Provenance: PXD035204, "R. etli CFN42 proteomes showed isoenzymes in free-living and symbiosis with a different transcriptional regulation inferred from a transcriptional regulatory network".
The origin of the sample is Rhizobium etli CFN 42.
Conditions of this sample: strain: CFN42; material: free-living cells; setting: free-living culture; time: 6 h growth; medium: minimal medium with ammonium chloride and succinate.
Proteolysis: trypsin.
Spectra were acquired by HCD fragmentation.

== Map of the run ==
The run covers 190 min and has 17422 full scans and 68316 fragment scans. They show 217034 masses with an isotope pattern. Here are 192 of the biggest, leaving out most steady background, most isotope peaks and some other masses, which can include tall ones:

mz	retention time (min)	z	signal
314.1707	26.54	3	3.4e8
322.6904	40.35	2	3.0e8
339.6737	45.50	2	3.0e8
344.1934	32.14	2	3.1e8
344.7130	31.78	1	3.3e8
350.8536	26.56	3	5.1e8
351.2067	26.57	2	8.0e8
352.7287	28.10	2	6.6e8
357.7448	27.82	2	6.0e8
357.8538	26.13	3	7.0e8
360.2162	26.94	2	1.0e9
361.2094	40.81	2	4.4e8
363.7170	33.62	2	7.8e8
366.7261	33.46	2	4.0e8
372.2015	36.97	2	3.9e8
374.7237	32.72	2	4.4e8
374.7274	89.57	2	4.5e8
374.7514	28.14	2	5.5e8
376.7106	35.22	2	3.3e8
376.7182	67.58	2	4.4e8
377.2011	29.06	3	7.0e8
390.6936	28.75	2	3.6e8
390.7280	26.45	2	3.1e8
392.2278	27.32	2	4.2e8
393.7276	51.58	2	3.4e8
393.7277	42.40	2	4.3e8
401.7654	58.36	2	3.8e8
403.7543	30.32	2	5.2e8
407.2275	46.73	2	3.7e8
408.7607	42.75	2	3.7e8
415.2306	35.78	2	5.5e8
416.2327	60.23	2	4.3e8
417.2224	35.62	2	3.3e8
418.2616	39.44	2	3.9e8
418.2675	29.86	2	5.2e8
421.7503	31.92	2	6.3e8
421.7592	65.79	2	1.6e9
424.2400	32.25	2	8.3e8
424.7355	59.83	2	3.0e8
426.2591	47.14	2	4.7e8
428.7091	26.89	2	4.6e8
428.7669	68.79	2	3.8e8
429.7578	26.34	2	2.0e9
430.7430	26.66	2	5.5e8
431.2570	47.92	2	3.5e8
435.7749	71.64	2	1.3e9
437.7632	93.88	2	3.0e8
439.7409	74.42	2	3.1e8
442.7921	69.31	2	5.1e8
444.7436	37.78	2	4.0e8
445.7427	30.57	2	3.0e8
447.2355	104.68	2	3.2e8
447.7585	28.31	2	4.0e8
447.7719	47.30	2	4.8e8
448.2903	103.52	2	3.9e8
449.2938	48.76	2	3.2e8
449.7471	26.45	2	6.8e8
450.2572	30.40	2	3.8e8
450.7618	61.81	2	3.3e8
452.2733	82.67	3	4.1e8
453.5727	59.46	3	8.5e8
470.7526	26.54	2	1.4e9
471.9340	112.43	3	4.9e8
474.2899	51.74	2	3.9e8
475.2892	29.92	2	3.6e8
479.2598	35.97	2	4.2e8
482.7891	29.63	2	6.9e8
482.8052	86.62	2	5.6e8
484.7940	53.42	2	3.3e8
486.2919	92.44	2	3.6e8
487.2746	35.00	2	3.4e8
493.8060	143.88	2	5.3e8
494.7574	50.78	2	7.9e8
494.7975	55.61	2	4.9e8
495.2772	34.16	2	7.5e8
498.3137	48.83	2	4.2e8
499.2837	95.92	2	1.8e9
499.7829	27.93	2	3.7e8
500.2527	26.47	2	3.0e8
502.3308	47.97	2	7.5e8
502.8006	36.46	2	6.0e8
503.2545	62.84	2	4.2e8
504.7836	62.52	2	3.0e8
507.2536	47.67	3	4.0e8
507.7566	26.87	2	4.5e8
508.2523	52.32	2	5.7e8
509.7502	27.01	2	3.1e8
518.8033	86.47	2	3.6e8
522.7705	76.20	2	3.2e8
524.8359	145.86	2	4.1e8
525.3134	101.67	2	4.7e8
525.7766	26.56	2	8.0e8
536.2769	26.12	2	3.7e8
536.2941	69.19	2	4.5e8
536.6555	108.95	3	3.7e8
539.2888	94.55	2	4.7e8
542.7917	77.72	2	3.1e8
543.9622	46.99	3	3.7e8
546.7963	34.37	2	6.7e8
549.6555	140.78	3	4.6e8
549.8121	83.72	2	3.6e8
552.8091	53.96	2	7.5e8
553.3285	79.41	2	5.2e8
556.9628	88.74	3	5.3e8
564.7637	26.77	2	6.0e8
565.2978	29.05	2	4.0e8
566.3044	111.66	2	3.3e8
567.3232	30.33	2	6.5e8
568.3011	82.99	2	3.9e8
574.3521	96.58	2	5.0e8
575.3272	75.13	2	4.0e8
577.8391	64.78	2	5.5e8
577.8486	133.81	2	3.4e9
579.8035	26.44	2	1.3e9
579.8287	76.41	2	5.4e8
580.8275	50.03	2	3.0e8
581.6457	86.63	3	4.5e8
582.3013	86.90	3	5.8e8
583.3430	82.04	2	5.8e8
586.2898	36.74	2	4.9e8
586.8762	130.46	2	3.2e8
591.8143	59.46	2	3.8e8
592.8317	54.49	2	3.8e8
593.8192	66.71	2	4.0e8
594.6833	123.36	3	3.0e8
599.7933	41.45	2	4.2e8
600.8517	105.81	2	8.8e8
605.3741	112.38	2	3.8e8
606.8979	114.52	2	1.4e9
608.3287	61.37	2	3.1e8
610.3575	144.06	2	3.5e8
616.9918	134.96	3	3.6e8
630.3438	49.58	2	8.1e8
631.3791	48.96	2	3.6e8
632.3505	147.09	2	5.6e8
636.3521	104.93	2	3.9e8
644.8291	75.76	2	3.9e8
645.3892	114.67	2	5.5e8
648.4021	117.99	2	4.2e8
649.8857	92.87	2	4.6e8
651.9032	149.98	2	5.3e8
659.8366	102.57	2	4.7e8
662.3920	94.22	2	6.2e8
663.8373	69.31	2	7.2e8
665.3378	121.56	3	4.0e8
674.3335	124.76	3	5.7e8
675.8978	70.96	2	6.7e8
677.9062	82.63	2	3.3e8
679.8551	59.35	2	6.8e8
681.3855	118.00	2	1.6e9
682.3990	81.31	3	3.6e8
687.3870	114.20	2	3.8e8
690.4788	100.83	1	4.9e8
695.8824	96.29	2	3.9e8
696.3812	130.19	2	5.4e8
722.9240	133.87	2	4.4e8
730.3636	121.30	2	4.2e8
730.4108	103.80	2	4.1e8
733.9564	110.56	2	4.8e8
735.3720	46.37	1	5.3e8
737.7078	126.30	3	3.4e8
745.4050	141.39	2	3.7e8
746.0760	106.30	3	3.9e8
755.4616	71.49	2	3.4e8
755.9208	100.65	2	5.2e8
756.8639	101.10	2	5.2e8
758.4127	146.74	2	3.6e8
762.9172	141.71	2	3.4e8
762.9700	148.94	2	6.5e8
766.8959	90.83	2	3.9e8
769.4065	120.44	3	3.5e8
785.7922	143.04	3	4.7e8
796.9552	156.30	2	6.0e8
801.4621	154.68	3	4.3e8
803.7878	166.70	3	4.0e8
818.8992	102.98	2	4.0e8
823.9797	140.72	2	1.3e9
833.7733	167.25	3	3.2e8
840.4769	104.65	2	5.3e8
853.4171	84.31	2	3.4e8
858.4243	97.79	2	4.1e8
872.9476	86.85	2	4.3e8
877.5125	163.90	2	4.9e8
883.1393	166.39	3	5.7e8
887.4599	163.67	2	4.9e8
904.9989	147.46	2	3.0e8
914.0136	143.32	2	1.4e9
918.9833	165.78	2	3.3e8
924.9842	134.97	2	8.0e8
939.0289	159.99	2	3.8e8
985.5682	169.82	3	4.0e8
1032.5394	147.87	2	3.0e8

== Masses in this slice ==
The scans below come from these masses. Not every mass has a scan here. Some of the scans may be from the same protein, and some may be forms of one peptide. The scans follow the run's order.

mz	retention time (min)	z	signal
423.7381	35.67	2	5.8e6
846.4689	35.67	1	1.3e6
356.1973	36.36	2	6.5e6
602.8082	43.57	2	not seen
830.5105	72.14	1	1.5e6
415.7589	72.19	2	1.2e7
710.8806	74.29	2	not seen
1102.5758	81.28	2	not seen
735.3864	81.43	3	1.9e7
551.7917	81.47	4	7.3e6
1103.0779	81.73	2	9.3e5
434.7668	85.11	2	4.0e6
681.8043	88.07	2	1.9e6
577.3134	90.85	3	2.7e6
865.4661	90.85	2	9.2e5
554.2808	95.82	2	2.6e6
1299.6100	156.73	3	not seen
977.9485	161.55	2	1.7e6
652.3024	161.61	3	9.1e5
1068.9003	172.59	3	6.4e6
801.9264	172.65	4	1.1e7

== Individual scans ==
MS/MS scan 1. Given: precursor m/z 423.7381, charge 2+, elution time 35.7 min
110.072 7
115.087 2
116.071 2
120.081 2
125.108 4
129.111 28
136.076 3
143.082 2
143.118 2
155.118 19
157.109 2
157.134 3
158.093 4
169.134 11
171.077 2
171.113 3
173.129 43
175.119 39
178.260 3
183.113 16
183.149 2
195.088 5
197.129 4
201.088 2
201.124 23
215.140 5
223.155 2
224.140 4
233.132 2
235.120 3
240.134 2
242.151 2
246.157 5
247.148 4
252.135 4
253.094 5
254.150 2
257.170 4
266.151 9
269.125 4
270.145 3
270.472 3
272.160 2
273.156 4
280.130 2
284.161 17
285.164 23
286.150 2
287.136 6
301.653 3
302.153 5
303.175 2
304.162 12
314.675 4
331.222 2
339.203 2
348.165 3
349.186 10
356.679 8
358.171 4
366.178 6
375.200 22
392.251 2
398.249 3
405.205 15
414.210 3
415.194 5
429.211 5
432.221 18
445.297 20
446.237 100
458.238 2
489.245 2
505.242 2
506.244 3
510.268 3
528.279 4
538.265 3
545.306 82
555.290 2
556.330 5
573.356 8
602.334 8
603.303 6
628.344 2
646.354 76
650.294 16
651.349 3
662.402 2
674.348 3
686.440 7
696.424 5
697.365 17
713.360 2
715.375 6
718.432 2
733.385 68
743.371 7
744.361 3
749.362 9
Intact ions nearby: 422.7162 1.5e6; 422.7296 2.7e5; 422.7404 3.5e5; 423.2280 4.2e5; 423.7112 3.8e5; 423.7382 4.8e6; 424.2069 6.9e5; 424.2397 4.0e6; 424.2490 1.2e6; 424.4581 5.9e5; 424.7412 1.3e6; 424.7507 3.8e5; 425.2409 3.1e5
Leading candidate: LSTVAAER [confident]
Fragment matches:
m/z 175.119: y1
m/z 304.162: y2
m/z 375.200: y3
m/z 446.237: y4
m/z 545.306: y5
m/z 273.156: y5²⁺
m/z 646.354: y6
m/z 733.385: y7
m/z 201.124: b2
m/z 157.109: y1-H2O
m/z 158.093: y1-NH3
m/z 286.150: y2-H2O
m/z 287.136: y2-NH3
m/z 358.171: y3-NH3
m/z 429.211: y4-NH3
m/z 528.279: y5-NH3
m/z 628.344: y6-H2O
m/z 314.675: y6-H2O²⁺
m/z 715.375: y7-H2O
m/z 183.113: b2-H2O
m/z 284.161: b3-H2O
m/z 173.129: a2
m/z 115.087: AA-CO internal
m/z 143.082: AA internal
m/z 143.118: VA-CO internal
m/z 171.113: VA internal
m/z 201.088: AE internal
m/z 242.151: VAA internal
m/z 254.150: TVA-H2O internal
m/z 272.160: TVA internal

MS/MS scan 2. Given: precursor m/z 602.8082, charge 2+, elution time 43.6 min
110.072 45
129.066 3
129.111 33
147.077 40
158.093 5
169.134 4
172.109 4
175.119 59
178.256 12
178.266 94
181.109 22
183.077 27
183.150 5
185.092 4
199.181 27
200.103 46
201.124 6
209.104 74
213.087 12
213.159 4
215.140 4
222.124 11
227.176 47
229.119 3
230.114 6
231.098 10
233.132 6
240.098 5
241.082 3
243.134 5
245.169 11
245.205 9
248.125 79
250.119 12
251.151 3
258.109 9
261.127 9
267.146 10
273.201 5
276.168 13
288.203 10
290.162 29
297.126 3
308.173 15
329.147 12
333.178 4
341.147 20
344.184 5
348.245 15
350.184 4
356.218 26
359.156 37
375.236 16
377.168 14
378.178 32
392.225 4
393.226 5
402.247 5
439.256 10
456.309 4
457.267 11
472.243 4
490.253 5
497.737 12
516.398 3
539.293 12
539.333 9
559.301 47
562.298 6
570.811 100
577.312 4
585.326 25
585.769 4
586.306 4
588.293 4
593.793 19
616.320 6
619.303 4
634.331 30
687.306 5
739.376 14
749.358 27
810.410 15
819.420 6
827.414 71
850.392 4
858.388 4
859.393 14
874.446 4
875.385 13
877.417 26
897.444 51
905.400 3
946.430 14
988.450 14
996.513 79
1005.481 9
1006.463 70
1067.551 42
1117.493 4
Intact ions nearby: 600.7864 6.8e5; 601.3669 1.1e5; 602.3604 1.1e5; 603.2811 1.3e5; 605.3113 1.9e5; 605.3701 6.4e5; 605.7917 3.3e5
Leading candidate: HAVSASSLYNR [confident]
Fragment matches:
m/z 175.119: y1
m/z 739.376: y6
m/z 810.410: y7
m/z 897.444: y8
m/z 996.513: y9
m/z 1067.551: y10
m/z 209.104: b2
m/z 308.173: b3
m/z 158.093: y1-NH3
m/z 634.331: y5-H2O
m/z 290.162: b3-H2O
m/z 181.109: a2
m/z 110.072: imm H

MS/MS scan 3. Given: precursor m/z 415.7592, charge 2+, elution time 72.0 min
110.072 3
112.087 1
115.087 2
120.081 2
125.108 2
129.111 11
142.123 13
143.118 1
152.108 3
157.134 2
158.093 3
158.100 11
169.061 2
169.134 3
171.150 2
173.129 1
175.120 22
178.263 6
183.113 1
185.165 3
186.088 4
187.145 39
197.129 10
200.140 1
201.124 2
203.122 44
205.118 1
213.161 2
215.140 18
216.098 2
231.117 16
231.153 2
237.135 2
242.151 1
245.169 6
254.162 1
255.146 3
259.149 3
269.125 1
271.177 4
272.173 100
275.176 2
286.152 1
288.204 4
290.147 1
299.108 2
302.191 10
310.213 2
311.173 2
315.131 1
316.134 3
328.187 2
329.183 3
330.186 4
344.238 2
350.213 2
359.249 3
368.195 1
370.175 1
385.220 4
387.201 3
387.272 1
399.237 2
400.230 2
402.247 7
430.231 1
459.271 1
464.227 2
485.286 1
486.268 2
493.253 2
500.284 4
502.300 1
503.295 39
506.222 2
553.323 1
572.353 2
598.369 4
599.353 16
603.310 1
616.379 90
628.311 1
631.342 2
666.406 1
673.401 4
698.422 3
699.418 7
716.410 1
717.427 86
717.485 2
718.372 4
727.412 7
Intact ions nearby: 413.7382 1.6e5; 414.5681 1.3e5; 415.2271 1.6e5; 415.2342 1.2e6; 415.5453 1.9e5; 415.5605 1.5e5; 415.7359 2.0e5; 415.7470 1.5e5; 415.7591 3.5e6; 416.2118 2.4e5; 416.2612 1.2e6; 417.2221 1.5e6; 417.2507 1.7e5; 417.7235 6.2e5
Leading candidate: ITLTNIR [confident]
Fragment matches:
m/z 175.120: y1
m/z 288.204: y2
m/z 402.247: y3
m/z 503.295: y4
m/z 616.379: y5
m/z 717.427: y6
m/z 215.140: b2
m/z 158.093: y1-NH3
m/z 271.177: y2-NH3
m/z 385.220: y3-NH3
m/z 485.286: y4-H2O
m/z 486.268: y4-NH3
m/z 598.369: y5-H2O
m/z 599.353: y5-NH3
m/z 699.418: y6-H2O
m/z 350.213: y6-H2O²⁺
m/z 197.129: b2-H2O
m/z 310.213: b3-H2O
m/z 187.145: a2
m/z 216.098: TN internal
m/z 311.173: LTN-H2O internal
m/z 329.183: LTN internal
m/z 430.231: TLTN internal
m/z 112.087: imm R-NH3
Likely interfering peptide: MVVIDPR (2+), giving b2 231.117, y2 272.173, b3 330.186, y3 387.201, y4 500.284, y6 698.422

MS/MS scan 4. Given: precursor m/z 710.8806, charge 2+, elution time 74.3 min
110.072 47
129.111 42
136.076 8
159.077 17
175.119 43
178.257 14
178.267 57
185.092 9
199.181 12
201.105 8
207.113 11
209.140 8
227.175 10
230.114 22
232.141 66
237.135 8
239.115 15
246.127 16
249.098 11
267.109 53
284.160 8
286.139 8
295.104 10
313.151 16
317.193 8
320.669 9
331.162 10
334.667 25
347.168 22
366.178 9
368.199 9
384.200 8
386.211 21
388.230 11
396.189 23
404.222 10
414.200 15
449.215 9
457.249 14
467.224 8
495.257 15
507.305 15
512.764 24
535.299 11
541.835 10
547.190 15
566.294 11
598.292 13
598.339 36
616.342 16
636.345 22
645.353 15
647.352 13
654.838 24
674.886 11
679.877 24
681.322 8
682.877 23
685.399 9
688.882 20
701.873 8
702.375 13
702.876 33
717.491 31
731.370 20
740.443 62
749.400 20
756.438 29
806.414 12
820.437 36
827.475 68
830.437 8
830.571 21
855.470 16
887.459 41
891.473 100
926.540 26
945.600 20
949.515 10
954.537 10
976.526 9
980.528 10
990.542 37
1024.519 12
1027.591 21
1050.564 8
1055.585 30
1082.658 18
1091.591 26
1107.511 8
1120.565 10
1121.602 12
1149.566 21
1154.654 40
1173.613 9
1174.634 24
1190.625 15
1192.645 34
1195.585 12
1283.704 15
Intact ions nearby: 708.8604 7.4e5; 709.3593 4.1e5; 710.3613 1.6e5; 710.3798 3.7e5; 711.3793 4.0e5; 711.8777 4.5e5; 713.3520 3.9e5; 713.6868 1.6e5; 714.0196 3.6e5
Leading candidate: HEVTVDPAIAAAAR [confident]
Fragment matches:
m/z 175.119: y1
m/z 317.193: y3
m/z 388.230: y4
m/z 740.443: y8
m/z 855.470: y9
m/z 954.537: y10
m/z 1055.585: y11
m/z 1154.654: y12
m/z 1283.704: y13
m/z 267.109: b2
m/z 366.178: b3
m/z 467.224: b4
m/z 566.294: b5
m/z 681.322: b6
m/z 249.098: b2-H2O
m/z 449.215: b4-H2O
m/z 239.115: a2
m/z 701.873: precursor-H2O²⁺
m/z 702.375: precursor-NH3²⁺
m/z 110.072: imm H

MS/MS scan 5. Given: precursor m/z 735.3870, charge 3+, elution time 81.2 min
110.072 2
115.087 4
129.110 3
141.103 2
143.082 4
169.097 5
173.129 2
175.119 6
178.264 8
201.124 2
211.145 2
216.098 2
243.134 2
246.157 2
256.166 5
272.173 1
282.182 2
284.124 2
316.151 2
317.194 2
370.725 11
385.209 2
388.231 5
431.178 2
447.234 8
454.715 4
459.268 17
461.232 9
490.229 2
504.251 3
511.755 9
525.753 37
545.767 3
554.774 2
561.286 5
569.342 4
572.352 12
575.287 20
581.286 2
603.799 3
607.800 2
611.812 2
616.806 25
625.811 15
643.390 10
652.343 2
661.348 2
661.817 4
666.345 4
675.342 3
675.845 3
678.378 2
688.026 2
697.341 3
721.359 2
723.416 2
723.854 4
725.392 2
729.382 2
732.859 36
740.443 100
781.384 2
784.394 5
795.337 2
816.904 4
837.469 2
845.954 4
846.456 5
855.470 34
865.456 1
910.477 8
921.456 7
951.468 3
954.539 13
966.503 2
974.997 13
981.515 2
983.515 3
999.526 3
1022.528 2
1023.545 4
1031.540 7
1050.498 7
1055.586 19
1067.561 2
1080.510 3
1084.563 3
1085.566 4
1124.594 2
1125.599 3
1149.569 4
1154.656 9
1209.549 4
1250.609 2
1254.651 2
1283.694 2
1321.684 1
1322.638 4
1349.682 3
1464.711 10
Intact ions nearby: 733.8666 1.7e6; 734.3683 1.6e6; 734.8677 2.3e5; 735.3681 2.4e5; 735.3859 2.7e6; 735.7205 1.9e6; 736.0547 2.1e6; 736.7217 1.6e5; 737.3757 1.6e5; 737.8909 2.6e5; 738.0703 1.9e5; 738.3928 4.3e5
Relative to scan 4, the neutral mass is about 783.39 Da heavier. Recurring here: scan 4's y3, y4, y8, y9, y10, y11, y12 and y13. Shifted by that mass: that scan's b2 to 1050.498 (b9 here), b3 to 1149.569 (b10 here), b4 to 1250.609 (b11 here), b5 to 1349.682 (b12 here), b6 to 1464.711 (b13 here).
Leading candidate: AALEENRHEVTVDPAIAAAAR [confident]
Fragment matches:
m/z 175.119: y1
m/z 246.157: y2
m/z 317.194: y3
m/z 388.231: y4
m/z 459.268: y5
m/z 572.352: y6
m/z 643.390: y7
m/z 740.443: y8
m/z 370.725: y8²⁺
m/z 855.470: y9
m/z 954.539: y10
m/z 1055.586: y11
m/z 1154.656: y12
m/z 1283.694: y13
m/z 845.954: y16²⁺
m/z 910.477: y17²⁺
m/z 974.997: y18²⁺
m/z 1031.540: y19²⁺
m/z 688.026: y19³⁺
m/z 143.082: b2
m/z 256.166: b3
m/z 385.209: b4
m/z 784.394: b7
m/z 921.456: b8
m/z 461.232: b8²⁺
m/z 1050.498: b9
m/z 525.753: b9²⁺
m/z 1149.569: b10
m/z 575.287: b10²⁺
m/z 1250.609: b11
m/z 625.811: b11²⁺
m/z 1349.682: b12
m/z 675.342: b12²⁺
m/z 1464.711: b13
m/z 732.859: b13²⁺
m/z 781.384: b14²⁺
m/z 816.904: b15²⁺
m/z 723.416: y8-NH3
m/z 1022.528: y19-H2O²⁺
m/z 616.806: b11-H2O²⁺
m/z 666.345: b12-H2O²⁺
m/z 723.854: b13-H2O²⁺
m/z 115.087: a2
m/z 1321.684: a12
m/z 729.382: precursor-H2O³⁺
m/z 141.103: PA-CO internal
m/z 169.097: PA internal
m/z 173.129: VT-CO internal
m/z 201.124: VT internal
m/z 243.134: LE internal
m/z 282.182: PAI internal
m/z 284.124: DPA internal
m/z 316.151: TVD internal
m/z 110.072: imm H
m/z 675.845: b12²⁺+i
m/z 846.456: y16²⁺+i

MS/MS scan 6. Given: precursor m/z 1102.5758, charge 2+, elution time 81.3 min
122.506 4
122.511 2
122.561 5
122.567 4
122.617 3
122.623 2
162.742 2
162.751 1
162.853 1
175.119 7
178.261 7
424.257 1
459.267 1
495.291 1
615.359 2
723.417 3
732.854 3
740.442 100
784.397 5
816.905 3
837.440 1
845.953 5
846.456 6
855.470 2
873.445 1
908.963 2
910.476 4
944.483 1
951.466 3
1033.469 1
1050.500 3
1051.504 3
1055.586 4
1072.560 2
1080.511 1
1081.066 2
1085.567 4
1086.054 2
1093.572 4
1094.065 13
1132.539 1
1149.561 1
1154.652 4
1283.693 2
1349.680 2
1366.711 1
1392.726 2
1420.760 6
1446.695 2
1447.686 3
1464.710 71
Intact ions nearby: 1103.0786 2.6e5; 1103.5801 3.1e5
The same neutral mass as scan 5, at another charge and at about the same time. Recurring here: scan 5's y5, y8, y9, y11, y12, y13, y16²⁺ and y17²⁺.
Leading candidate: AALEENRHEVTVDPAIAAAAR [confident]
Fragment matches:
m/z 175.119: y1
m/z 459.267: y5
m/z 740.442: y8
m/z 855.470: y9
m/z 1055.586: y11
m/z 1154.652: y12
m/z 1283.693: y13
m/z 1420.760: y14
m/z 845.953: y16²⁺
m/z 910.476: y17²⁺
m/z 784.397: b7
m/z 1050.500: b9
m/z 1149.561: b10
m/z 1349.680: b12
m/z 1464.710: b13
m/z 732.854: b13²⁺
m/z 816.905: b15²⁺
m/z 873.445: b16²⁺
m/z 908.963: b17²⁺
m/z 944.483: b18²⁺
m/z 723.417: y8-NH3
m/z 837.440: y16-NH3²⁺
m/z 1033.469: b9-NH3
m/z 1132.539: b10-NH3
m/z 1446.695: b13-H2O
m/z 1447.686: b13-NH3
m/z 1093.572: precursor-H2O²⁺
m/z 1094.065: precursor-NH3²⁺
m/z 424.257: PAIAA internal
m/z 495.291: PAIAAA internal
m/z 846.456: y16²⁺+i
m/z 1051.504: b9+i

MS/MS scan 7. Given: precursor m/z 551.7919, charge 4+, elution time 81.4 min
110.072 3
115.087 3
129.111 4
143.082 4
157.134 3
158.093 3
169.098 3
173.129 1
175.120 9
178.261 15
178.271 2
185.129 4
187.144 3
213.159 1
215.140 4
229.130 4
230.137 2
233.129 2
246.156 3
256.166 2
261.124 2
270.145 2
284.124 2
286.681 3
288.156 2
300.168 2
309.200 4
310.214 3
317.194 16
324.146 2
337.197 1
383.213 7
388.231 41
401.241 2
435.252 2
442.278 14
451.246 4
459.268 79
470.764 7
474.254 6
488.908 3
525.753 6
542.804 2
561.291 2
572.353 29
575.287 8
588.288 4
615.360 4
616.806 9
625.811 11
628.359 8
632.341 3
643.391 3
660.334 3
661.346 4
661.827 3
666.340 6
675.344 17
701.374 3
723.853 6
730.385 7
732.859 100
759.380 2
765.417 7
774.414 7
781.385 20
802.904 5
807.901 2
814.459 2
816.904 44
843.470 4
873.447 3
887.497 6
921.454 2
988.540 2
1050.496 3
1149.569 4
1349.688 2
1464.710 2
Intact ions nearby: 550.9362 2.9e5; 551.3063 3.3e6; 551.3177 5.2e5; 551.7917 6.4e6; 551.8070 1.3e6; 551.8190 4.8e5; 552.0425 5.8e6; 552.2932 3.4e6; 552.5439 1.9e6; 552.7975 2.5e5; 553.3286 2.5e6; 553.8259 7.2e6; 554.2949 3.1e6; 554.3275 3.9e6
Same neutral mass as scan 5, in a different charge state and at about the same time. Shared peaks include scan 5's b15²⁺, y1, y2, y3, y4, y5, y6 and y7.
Leading candidate: AALEENRHEVTVDPAIAAAAR [confident]
Fragment matches:
m/z 175.120: y1
m/z 246.156: y2
m/z 317.194: y3
m/z 388.231: y4
m/z 459.268: y5
m/z 230.137: y5²⁺
m/z 572.353: y6
m/z 286.681: y6²⁺
m/z 643.391: y7
m/z 474.254: y14³⁺
m/z 143.082: b2
m/z 256.166: b3
m/z 921.454: b8
m/z 1050.496: b9
m/z 525.753: b9²⁺
m/z 1149.569: b10
m/z 575.287: b10²⁺
m/z 625.811: b11²⁺
m/z 1349.688: b12
m/z 675.344: b12²⁺
m/z 1464.710: b13
m/z 732.859: b13²⁺
m/z 488.908: b13³⁺
m/z 781.385: b14²⁺
m/z 816.904: b15²⁺
m/z 873.447: b16²⁺
m/z 158.093: y1-NH3
m/z 229.130: y2-NH3
m/z 300.168: y3-NH3
m/z 616.806: b11-H2O²⁺
m/z 666.340: b12-H2O²⁺
m/z 723.853: b13-H2O²⁺
m/z 807.901: b15-H2O²⁺
m/z 115.087: a2
m/z 157.134: AL-CO internal
m/z 169.098: PA internal
m/z 185.129: AL internal
m/z 284.124: DPA internal
m/z 110.072: imm H

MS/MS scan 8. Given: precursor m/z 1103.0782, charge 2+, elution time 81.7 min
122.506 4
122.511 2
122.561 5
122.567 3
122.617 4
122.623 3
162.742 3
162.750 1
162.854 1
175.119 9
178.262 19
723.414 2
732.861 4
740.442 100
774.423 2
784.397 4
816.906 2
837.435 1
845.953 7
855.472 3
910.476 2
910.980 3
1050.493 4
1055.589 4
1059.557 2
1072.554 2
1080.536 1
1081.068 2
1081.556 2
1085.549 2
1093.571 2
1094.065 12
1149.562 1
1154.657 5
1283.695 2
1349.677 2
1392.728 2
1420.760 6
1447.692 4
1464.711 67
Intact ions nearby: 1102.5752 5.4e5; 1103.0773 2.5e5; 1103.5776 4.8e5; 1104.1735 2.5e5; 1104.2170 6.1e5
Leading candidate: AALEENRHEVTVDPAIAAAAR at M+1 [confident]
Fragment matches:
m/z 175.119: y1
m/z 740.442: y8
m/z 855.472: y9
m/z 1055.589: y11
m/z 1154.657: y12
m/z 1283.695: y13
m/z 1420.760: y14
m/z 845.953: y16²⁺
m/z 910.476: y17²⁺
m/z 784.397: b7
m/z 1050.493: b9
m/z 1149.562: b10
m/z 1349.677: b12
m/z 1464.711: b13
m/z 732.861: b13²⁺
m/z 816.906: b15²⁺
m/z 723.414: y8-NH3
m/z 837.435: y16-NH3²⁺
m/z 1447.692: b13-NH3
m/z 1093.571: precursor-H2O²⁺
m/z 1094.065: precursor-NH3²⁺
m/z 910.980: y17²⁺+i

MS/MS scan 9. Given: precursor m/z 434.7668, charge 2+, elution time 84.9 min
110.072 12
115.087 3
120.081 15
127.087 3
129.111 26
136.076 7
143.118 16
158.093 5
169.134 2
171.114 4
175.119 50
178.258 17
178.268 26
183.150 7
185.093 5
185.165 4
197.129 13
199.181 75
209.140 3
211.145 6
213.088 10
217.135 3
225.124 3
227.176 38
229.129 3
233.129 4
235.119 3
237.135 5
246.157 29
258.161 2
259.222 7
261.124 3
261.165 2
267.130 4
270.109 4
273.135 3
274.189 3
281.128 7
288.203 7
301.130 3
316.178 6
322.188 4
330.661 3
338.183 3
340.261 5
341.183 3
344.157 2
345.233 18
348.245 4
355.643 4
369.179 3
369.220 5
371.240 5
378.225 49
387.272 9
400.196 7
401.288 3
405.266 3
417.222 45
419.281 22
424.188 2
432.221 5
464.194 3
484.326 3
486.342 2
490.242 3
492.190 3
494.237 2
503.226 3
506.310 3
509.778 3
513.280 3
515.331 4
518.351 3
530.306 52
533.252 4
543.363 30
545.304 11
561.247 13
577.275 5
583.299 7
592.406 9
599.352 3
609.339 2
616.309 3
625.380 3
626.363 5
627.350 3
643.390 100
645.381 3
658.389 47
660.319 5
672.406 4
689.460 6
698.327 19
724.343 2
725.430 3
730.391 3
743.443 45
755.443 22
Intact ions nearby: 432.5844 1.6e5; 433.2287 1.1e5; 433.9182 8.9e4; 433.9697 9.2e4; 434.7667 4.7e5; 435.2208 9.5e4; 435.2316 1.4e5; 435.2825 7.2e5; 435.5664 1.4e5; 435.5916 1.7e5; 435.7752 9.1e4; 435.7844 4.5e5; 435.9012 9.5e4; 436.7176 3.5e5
Leading candidate: LPDGVLVR [confident]
Fragment matches:
m/z 175.119: y1
m/z 274.189: y2
m/z 387.272: y3
m/z 486.342: y4
m/z 543.363: y5
m/z 658.389: y6
m/z 755.443: y7
m/z 378.225: y7²⁺
m/z 211.145: b2
m/z 158.093: y1-NH3
m/z 369.220: y7-H2O²⁺
m/z 183.150: a2
m/z 270.109: PDG internal
m/z 369.179: PDGV internal

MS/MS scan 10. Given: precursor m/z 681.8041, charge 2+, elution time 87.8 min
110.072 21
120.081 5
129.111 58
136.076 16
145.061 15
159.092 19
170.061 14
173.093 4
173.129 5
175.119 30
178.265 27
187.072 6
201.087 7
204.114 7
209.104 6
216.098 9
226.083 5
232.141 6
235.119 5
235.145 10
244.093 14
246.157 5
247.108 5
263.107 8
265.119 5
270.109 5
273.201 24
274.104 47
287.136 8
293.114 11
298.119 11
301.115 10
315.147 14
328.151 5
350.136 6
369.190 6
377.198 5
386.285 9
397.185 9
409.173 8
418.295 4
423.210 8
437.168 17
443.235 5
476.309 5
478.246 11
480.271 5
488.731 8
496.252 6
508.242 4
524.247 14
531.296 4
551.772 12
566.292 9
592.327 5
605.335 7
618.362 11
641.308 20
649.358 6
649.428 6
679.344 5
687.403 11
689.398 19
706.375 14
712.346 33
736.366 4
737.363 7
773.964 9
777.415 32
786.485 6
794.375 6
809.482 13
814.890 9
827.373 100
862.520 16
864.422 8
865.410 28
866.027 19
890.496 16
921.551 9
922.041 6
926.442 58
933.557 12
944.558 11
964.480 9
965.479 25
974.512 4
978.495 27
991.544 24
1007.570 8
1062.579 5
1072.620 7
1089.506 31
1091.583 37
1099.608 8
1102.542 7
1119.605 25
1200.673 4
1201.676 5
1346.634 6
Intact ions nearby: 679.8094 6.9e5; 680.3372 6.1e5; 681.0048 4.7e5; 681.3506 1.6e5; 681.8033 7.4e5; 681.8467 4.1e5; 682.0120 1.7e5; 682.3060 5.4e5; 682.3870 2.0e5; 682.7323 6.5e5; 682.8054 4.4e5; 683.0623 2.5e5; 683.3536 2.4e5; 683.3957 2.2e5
Leading candidate: SGEYVDAYTMAR [confident]
Fragment matches:
m/z 175.119: y1
m/z 246.157: y2
m/z 377.198: y3
m/z 478.246: y4
m/z 641.308: y5
m/z 712.346: y6
m/z 827.373: y7
m/z 926.442: y8
m/z 1089.506: y9
m/z 145.061: b2
m/z 274.104: b3
m/z 437.168: b4
m/z 409.173: a4
m/z 350.136: GEY internal
m/z 136.076: imm Y

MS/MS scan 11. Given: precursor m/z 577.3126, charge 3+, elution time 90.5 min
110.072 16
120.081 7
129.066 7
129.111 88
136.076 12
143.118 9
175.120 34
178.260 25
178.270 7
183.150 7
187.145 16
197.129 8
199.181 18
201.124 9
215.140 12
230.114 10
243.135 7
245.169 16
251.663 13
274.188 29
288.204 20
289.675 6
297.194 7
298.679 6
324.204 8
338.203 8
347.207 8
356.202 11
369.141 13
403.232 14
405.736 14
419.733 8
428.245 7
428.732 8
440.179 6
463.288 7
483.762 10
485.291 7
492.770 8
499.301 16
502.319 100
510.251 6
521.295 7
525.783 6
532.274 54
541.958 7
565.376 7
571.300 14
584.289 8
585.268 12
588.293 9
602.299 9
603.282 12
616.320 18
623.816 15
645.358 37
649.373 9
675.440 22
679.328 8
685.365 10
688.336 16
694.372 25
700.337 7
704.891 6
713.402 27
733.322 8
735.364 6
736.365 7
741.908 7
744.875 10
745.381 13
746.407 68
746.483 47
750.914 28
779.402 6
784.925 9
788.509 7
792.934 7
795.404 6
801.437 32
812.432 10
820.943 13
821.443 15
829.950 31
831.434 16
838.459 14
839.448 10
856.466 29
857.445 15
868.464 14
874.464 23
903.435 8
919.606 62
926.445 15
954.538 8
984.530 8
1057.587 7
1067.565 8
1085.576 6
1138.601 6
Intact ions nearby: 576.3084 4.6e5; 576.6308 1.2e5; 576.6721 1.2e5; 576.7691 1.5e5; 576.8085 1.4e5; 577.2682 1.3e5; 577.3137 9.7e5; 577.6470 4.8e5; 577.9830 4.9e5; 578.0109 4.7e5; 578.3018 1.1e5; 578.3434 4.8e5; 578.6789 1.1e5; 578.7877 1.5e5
Leading candidate: AGTLRPPYQTIEEVR [confident]
Fragment matches:
m/z 175.120: y1
m/z 274.188: y2
m/z 403.232: y3
m/z 532.274: y4
m/z 645.358: y5
m/z 746.407: y6
m/z 874.464: y7
m/z 616.320: y10²⁺
m/z 694.372: y11²⁺
m/z 750.914: y12²⁺
m/z 801.437: y13²⁺
m/z 829.950: y14²⁺
m/z 129.066: b2
m/z 230.114: b3
m/z 499.301: b5
m/z 298.679: b6²⁺
m/z 347.207: b7²⁺
m/z 856.466: b8
m/z 984.530: b9
m/z 492.770: b9²⁺
m/z 1085.576: b10
m/z 857.445: y7-NH3
m/z 685.365: y11-H2O²⁺
m/z 741.908: y12-H2O²⁺
m/z 820.943: y14-H2O²⁺
m/z 821.443: y14-NH3²⁺
m/z 289.675: b6-H2O²⁺
m/z 338.203: b7-H2O²⁺
m/z 838.459: b8-H2O
m/z 839.448: b8-NH3
m/z 419.733: b8-H2O²⁺
m/z 483.762: b9-H2O²⁺
m/z 1067.565: b10-H2O
m/z 1057.587: a10
m/z 187.145: TL-CO internal
m/z 197.129: TL-H2O internal
m/z 215.140: TL internal
m/z 243.135: IE internal
m/z 136.076: imm Y

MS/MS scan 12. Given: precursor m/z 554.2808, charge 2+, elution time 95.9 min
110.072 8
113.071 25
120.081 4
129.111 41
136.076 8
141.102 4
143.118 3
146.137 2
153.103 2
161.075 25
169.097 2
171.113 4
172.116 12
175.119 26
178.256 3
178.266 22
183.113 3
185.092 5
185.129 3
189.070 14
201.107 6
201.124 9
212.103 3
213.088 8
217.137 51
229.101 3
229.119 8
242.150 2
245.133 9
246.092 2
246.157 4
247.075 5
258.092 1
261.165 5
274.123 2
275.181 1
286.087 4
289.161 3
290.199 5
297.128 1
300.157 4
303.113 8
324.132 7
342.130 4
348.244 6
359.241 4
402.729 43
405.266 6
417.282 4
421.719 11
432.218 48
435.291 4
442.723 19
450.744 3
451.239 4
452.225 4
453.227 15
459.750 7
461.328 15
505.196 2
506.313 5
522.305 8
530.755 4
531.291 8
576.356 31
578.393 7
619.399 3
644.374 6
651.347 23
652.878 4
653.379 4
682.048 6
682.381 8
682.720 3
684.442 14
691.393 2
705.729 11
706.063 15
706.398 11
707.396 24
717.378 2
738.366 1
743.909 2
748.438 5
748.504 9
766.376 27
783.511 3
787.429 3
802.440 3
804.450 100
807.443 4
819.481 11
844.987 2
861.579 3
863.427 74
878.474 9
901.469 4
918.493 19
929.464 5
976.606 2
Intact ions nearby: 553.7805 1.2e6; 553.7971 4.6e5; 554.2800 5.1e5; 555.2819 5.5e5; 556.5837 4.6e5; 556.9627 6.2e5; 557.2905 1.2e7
Leading candidate: MIPDEYLAR [confident]
Fragment matches:
m/z 175.119: y1
m/z 246.157: y2
m/z 359.241: y3
m/z 522.305: y4
m/z 651.347: y5
m/z 766.376: y6
m/z 863.427: y7
m/z 432.218: y7²⁺
m/z 245.133: b2
m/z 217.137: a2
m/z 342.130: PDE internal
m/z 505.196: PDEY internal
m/z 136.076: imm Y

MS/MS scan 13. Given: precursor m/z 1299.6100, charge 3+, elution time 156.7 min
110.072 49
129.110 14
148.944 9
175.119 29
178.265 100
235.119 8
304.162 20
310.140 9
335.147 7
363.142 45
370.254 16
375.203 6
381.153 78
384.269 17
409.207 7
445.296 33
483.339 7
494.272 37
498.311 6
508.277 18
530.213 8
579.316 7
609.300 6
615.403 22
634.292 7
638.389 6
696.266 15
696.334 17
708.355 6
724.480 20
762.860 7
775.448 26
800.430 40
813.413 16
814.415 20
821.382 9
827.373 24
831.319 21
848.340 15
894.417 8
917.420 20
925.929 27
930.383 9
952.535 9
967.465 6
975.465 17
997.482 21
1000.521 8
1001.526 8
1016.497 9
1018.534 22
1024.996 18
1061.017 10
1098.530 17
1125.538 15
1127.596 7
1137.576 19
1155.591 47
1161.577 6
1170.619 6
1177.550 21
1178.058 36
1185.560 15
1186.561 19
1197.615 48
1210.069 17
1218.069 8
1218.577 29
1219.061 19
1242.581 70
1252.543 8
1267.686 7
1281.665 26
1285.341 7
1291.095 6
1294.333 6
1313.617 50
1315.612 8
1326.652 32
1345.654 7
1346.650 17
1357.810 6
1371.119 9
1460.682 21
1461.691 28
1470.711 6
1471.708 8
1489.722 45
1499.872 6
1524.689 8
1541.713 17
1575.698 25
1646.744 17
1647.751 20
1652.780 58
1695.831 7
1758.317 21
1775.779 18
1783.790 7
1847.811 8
Leading candidate: ENHPGVTVLAHPEC(cam)PPDVVAEADFAGSTAVMSDYVGR at M+2 [confident]
Fragment matches:
m/z 175.119: y1
m/z 494.272: y4
m/z 609.300: y5
m/z 696.334: y6
m/z 827.373: y7
m/z 997.482: y9
m/z 1098.530: y10
m/z 1185.560: y11
m/z 1242.581: y12
m/z 1313.617: y13
m/z 1460.682: y14
m/z 1575.698: y15
m/z 1646.744: y16
m/z 1775.779: y17
m/z 1177.550: y23²⁺
m/z 381.153: b3
m/z 634.292: b6
m/z 1018.534: b10
m/z 1155.591: b11
m/z 1541.713: b14
m/z 925.929: b17²⁺
m/z 975.465: b18²⁺
m/z 1024.996: b19²⁺
m/z 1218.069: b23²⁺
m/z 363.142: b3-H2O
m/z 1000.521: b10-H2O
m/z 1137.576: b11-H2O
m/z 1524.689: b14-NH3
m/z 917.420: b17-NH3²⁺
m/z 1127.596: a11
m/z 235.119: HP internal
m/z 310.140: PPD internal
m/z 409.207: PPDV internal
m/z 508.277: PPDVV internal
m/z 579.316: PPDVVA internal
m/z 696.266: PEC(cam)PPD internal
m/z 110.072: imm H
m/z 1001.526: b10-H2O+i
m/z 1178.058: y23²⁺+i
m/z 1186.561: y11+i
m/z 1218.577: b23²⁺+i
m/z 1461.691: y14+i
m/z 1647.751: y16+i

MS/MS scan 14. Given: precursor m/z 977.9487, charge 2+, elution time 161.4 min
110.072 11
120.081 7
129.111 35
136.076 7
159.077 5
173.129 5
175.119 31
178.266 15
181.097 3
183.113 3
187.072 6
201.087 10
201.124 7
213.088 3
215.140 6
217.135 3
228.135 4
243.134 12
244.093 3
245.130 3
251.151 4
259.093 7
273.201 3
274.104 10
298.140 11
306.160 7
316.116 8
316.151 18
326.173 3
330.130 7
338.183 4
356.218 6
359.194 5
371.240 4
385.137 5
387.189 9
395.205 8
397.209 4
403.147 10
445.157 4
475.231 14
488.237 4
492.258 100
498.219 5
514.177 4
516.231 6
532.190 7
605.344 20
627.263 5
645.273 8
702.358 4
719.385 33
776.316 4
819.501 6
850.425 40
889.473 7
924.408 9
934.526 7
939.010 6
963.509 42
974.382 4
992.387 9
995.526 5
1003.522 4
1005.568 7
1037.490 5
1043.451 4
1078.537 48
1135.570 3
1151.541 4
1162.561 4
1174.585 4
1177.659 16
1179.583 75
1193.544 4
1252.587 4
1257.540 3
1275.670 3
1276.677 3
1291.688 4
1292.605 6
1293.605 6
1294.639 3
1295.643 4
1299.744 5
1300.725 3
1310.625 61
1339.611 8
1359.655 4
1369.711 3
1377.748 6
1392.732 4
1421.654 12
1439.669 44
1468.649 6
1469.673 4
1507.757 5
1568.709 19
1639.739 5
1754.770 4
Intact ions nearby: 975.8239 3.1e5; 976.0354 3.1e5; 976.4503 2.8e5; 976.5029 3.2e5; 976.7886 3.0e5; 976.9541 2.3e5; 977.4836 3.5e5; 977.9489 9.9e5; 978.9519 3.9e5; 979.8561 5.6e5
Leading candidate: LSDAEEMTDLMNLPGYR [confident]
Fragment matches:
m/z 175.119: y1
m/z 338.183: y2
m/z 395.205: y3
m/z 492.258: y4
m/z 605.344: y5
m/z 719.385: y6
m/z 850.425: y7
m/z 963.509: y8
m/z 1078.537: y9
m/z 1179.583: y10
m/z 1310.625: y11
m/z 1439.669: y12
m/z 1568.709: y13
m/z 1639.739: y14
m/z 1754.770: y15
m/z 201.124: b2
m/z 316.151: b3
m/z 387.189: b4
m/z 516.231: b5
m/z 645.273: b6
m/z 776.316: b7
m/z 992.387: b9
m/z 475.231: y4-NH3
m/z 702.358: y6-NH3
m/z 1162.561: y10-NH3
m/z 1292.605: y11-H2O
m/z 1293.605: y11-NH3
m/z 1421.654: y12-H2O
m/z 183.113: b2-H2O
m/z 298.140: b3-H2O
m/z 498.219: b5-H2O
m/z 627.263: b6-H2O
m/z 974.382: b9-H2O
m/z 173.129: a2
m/z 359.194: a4
m/z 488.237: a5
m/z 159.077: DA-CO internal
m/z 187.072: DA internal
m/z 201.087: AE internal
m/z 228.135: NL internal
m/z 259.093: EE internal
m/z 274.104: SDA internal
m/z 316.116: DAE internal
m/z 330.130: AEE internal
m/z 403.147: SDAE internal
m/z 445.157: DAEE internal
m/z 136.076: imm Y

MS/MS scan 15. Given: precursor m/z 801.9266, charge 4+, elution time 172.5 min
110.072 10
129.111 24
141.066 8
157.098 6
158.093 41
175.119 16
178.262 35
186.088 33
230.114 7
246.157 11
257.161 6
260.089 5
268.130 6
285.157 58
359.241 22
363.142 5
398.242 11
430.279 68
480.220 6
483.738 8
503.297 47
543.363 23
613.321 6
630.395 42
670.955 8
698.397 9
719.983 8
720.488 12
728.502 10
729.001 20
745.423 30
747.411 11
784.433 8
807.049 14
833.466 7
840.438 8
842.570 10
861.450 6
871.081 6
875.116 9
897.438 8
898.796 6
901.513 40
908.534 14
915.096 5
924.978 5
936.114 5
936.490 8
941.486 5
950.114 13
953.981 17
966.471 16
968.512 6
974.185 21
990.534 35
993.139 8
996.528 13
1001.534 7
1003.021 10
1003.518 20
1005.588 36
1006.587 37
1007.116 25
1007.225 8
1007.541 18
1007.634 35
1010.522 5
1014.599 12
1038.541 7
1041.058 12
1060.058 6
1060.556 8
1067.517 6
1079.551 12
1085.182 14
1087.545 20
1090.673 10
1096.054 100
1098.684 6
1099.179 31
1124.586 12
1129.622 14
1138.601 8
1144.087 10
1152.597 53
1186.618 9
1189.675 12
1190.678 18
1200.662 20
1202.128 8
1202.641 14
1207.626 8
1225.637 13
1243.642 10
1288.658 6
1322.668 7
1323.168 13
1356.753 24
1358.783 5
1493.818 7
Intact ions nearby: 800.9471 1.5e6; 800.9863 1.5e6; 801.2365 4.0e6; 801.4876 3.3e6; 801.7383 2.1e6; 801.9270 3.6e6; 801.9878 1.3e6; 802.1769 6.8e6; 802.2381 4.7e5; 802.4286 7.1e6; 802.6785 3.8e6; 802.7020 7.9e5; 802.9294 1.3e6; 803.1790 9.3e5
Leading candidate: NAVILAHNYQTPEIFHGVADIVGDSLALAR [confident]
Fragment matches:
m/z 175.119: y1
m/z 246.157: y2
m/z 359.241: y3
m/z 430.279: y4
m/z 543.363: y5
m/z 630.395: y6
m/z 745.423: y7
m/z 901.513: y9
m/z 1014.599: y10
m/z 1129.622: y11
m/z 1200.662: y12
m/z 1356.753: y14
m/z 1493.818: y15
m/z 747.411: y15²⁺
m/z 990.534: y19²⁺
m/z 1041.058: y20²⁺
m/z 1186.618: y22²⁺
m/z 1243.642: y23²⁺
m/z 875.116: y24³⁺
m/z 898.796: y25³⁺
m/z 936.490: y26³⁺
m/z 974.185: y27³⁺
m/z 186.088: b2
m/z 285.157: b3
m/z 398.242: b4
m/z 833.466: b8
m/z 996.528: b9
m/z 1124.586: b10
m/z 1225.637: b11
m/z 613.321: b11²⁺
m/z 924.978: b16²⁺
m/z 1003.021: b18²⁺
m/z 1038.541: b19²⁺
m/z 1096.054: b20²⁺
m/z 1152.597: b21²⁺
m/z 1202.128: b22²⁺
m/z 784.433: y8-H2O
m/z 268.130: b3-NH3
m/z 1207.626: b11-H2O
m/z 1087.545: b20-NH3²⁺
m/z 1144.087: b21-NH3²⁺
m/z 1323.168: b25-NH3²⁺
m/z 158.093: a2
m/z 257.161: a3
m/z 157.098: GV internal
m/z 230.114: QT internal
m/z 260.089: GDS internal
m/z 110.072: imm H
m/z 1003.518: b18²⁺+i

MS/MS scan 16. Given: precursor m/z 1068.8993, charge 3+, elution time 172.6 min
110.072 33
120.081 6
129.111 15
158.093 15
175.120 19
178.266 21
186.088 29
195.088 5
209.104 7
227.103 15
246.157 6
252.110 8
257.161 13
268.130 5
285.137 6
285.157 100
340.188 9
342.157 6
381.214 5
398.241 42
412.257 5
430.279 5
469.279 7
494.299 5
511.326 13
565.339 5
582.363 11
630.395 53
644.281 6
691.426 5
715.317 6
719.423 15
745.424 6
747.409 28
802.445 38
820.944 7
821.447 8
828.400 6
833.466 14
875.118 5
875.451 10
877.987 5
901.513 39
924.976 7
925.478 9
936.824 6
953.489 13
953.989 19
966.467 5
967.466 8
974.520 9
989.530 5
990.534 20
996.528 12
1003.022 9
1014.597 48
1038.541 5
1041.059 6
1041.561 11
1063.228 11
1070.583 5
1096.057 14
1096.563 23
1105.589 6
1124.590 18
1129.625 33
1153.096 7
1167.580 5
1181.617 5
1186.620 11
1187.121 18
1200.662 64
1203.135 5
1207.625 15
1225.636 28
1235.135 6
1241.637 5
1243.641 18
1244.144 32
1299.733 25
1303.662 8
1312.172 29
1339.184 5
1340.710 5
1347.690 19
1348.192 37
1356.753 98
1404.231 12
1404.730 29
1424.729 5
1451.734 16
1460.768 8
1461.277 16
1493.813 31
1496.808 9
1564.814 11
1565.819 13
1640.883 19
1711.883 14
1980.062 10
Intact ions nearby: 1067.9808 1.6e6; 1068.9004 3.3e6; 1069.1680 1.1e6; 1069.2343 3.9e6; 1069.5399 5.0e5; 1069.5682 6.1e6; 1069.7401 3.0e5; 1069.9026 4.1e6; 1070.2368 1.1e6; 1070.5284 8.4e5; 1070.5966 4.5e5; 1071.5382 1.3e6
The same neutral mass as scan 15, in a different charge state and at about the same time. Recurring here: scan 15's y12, y14, y15, y15²⁺, y19²⁺, y20²⁺, y22²⁺ and y23²⁺.
Leading candidate: NAVILAHNYQTPEIFHGVADIVGDSLALAR [confident]
Fragment matches:
m/z 175.120: y1
m/z 246.157: y2
m/z 430.279: y4
m/z 630.395: y6
m/z 745.424: y7
m/z 802.445: y8
m/z 901.513: y9
m/z 1014.597: y10
m/z 1129.625: y11
m/z 1200.662: y12
m/z 1299.733: y13
m/z 1356.753: y14
m/z 1493.813: y15
m/z 747.409: y15²⁺
m/z 1640.883: y16
m/z 820.944: y16²⁺
m/z 1980.062: y19
m/z 990.534: y19²⁺
m/z 1041.059: y20²⁺
m/z 1186.620: y22²⁺
m/z 1243.641: y23²⁺
m/z 1312.172: y24²⁺
m/z 1347.690: y25²⁺
m/z 1404.231: y26²⁺
m/z 1460.768: y27²⁺
m/z 186.088: b2
m/z 285.157: b3
m/z 398.241: b4
m/z 511.326: b5
m/z 582.363: b6
m/z 719.423: b7
m/z 833.466: b8
m/z 996.528: b9
m/z 1124.590: b10
m/z 1225.636: b11
m/z 1451.734: b13
m/z 1564.814: b14
m/z 1711.883: b15
m/z 924.976: b16²⁺
m/z 953.489: b17²⁺
m/z 1003.022: b18²⁺
m/z 1038.541: b19²⁺
m/z 1096.057: b20²⁺
m/z 1235.135: y23-NH3²⁺
m/z 1303.662: y24-NH3²⁺
m/z 1339.184: y25-NH3²⁺
m/z 268.130: b3-NH3
m/z 381.214: b4-NH3
m/z 494.299: b5-NH3
m/z 565.339: b6-NH3
m/z 1207.625: b11-H2O
m/z 158.093: a2
m/z 257.161: a3
m/z 691.426: a7
m/z 1063.228: precursor-NH3³⁺
m/z 195.088: HG internal
m/z 209.104: AH internal
m/z 227.103: PE internal
m/z 252.110: HN internal
m/z 285.137: FH internal
m/z 340.188: PEI internal
m/z 342.157: FHG internal
m/z 110.072: imm H
m/z 120.081: imm F
m/z 821.447: y16²⁺+i
m/z 925.478: b16²⁺+i
m/z 953.989: b17²⁺+i
m/z 1041.561: y20²⁺+i
m/z 1096.563: b20²⁺+i
m/z 1187.121: y22²⁺+i
m/z 1244.144: y23²⁺+i
m/z 1348.192: y25²⁺+i
m/z 1404.730: y26²⁺+i
m/z 1461.277: y27²⁺+i
m/z 1565.819: b14+i

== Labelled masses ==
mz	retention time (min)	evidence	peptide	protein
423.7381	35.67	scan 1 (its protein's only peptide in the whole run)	LSTVAAER	RHE_CH01852 (or a close relative) (rests on one peptide)
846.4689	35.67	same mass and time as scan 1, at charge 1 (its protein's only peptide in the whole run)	LSTVAAER	RHE_CH01852 (or a close relative) (rests on one peptide)
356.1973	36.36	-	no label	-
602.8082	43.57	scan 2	HAVSASSLYNR	nadA
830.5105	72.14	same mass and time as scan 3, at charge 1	ITLTNIR	nadA
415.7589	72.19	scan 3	ITLTNIR	nadA
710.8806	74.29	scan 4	HEVTVDPAIAAAAR	nadA
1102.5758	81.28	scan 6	AALEENRHEVTVDPAIAAAAR	nadA
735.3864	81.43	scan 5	AALEENRHEVTVDPAIAAAAR	nadA
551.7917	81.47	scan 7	AALEENRHEVTVDPAIAAAAR	nadA
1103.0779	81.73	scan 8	AALEENRHEVTVDPAIAAAAR at M+1	nadA
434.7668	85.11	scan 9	LPDGVLVR	Probable acetyltransferase protein (Q2K6D4)
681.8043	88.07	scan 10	SGEYVDAYTMAR	Probable acetyltransferase protein (Q2K6D4)
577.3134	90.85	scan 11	AGTLRPPYQTIEEVR	Probable acetyltransferase protein (Q2K6D4)
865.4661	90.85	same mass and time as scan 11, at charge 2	AGTLRPPYQTIEEVR	Probable acetyltransferase protein (Q2K6D4)
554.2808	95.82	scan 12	MIPDEYLAR	nadA
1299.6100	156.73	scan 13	ENHPGVTVLAHPEC(cam)PPDVVAEADFAGSTAVMSDYVGR at M+2	nadA
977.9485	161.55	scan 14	LSDAEEMTDLMNLPGYR	Probable acetyltransferase protein (Q2K6D4)
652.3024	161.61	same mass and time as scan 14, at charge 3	LSDAEEMTDLMNLPGYR	Probable acetyltransferase protein (Q2K6D4)
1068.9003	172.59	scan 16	NAVILAHNYQTPEIFHGVADIVGDSLALAR	nadA
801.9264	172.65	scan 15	NAVILAHNYQTPEIFHGVADIVGDSLALAR	nadA

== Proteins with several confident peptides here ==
- Scans 2, 3, 4, 5, 6, 7, 8, 12, 13, 15 and 16: 7 peptides of Quinolinate synthase (nadA, Q2JZX8). These scans cover residues 3-13, 41-70, 170-178, 211-247 and 287-314 of its 323 residues.
- Scans 9, 10, 11 and 14: 4 peptides of Probable acetyltransferase protein (RHE_CH02834, Q2K6D4). These scans cover residues 15-22, 26-57 and 164-175 of its 178 residues.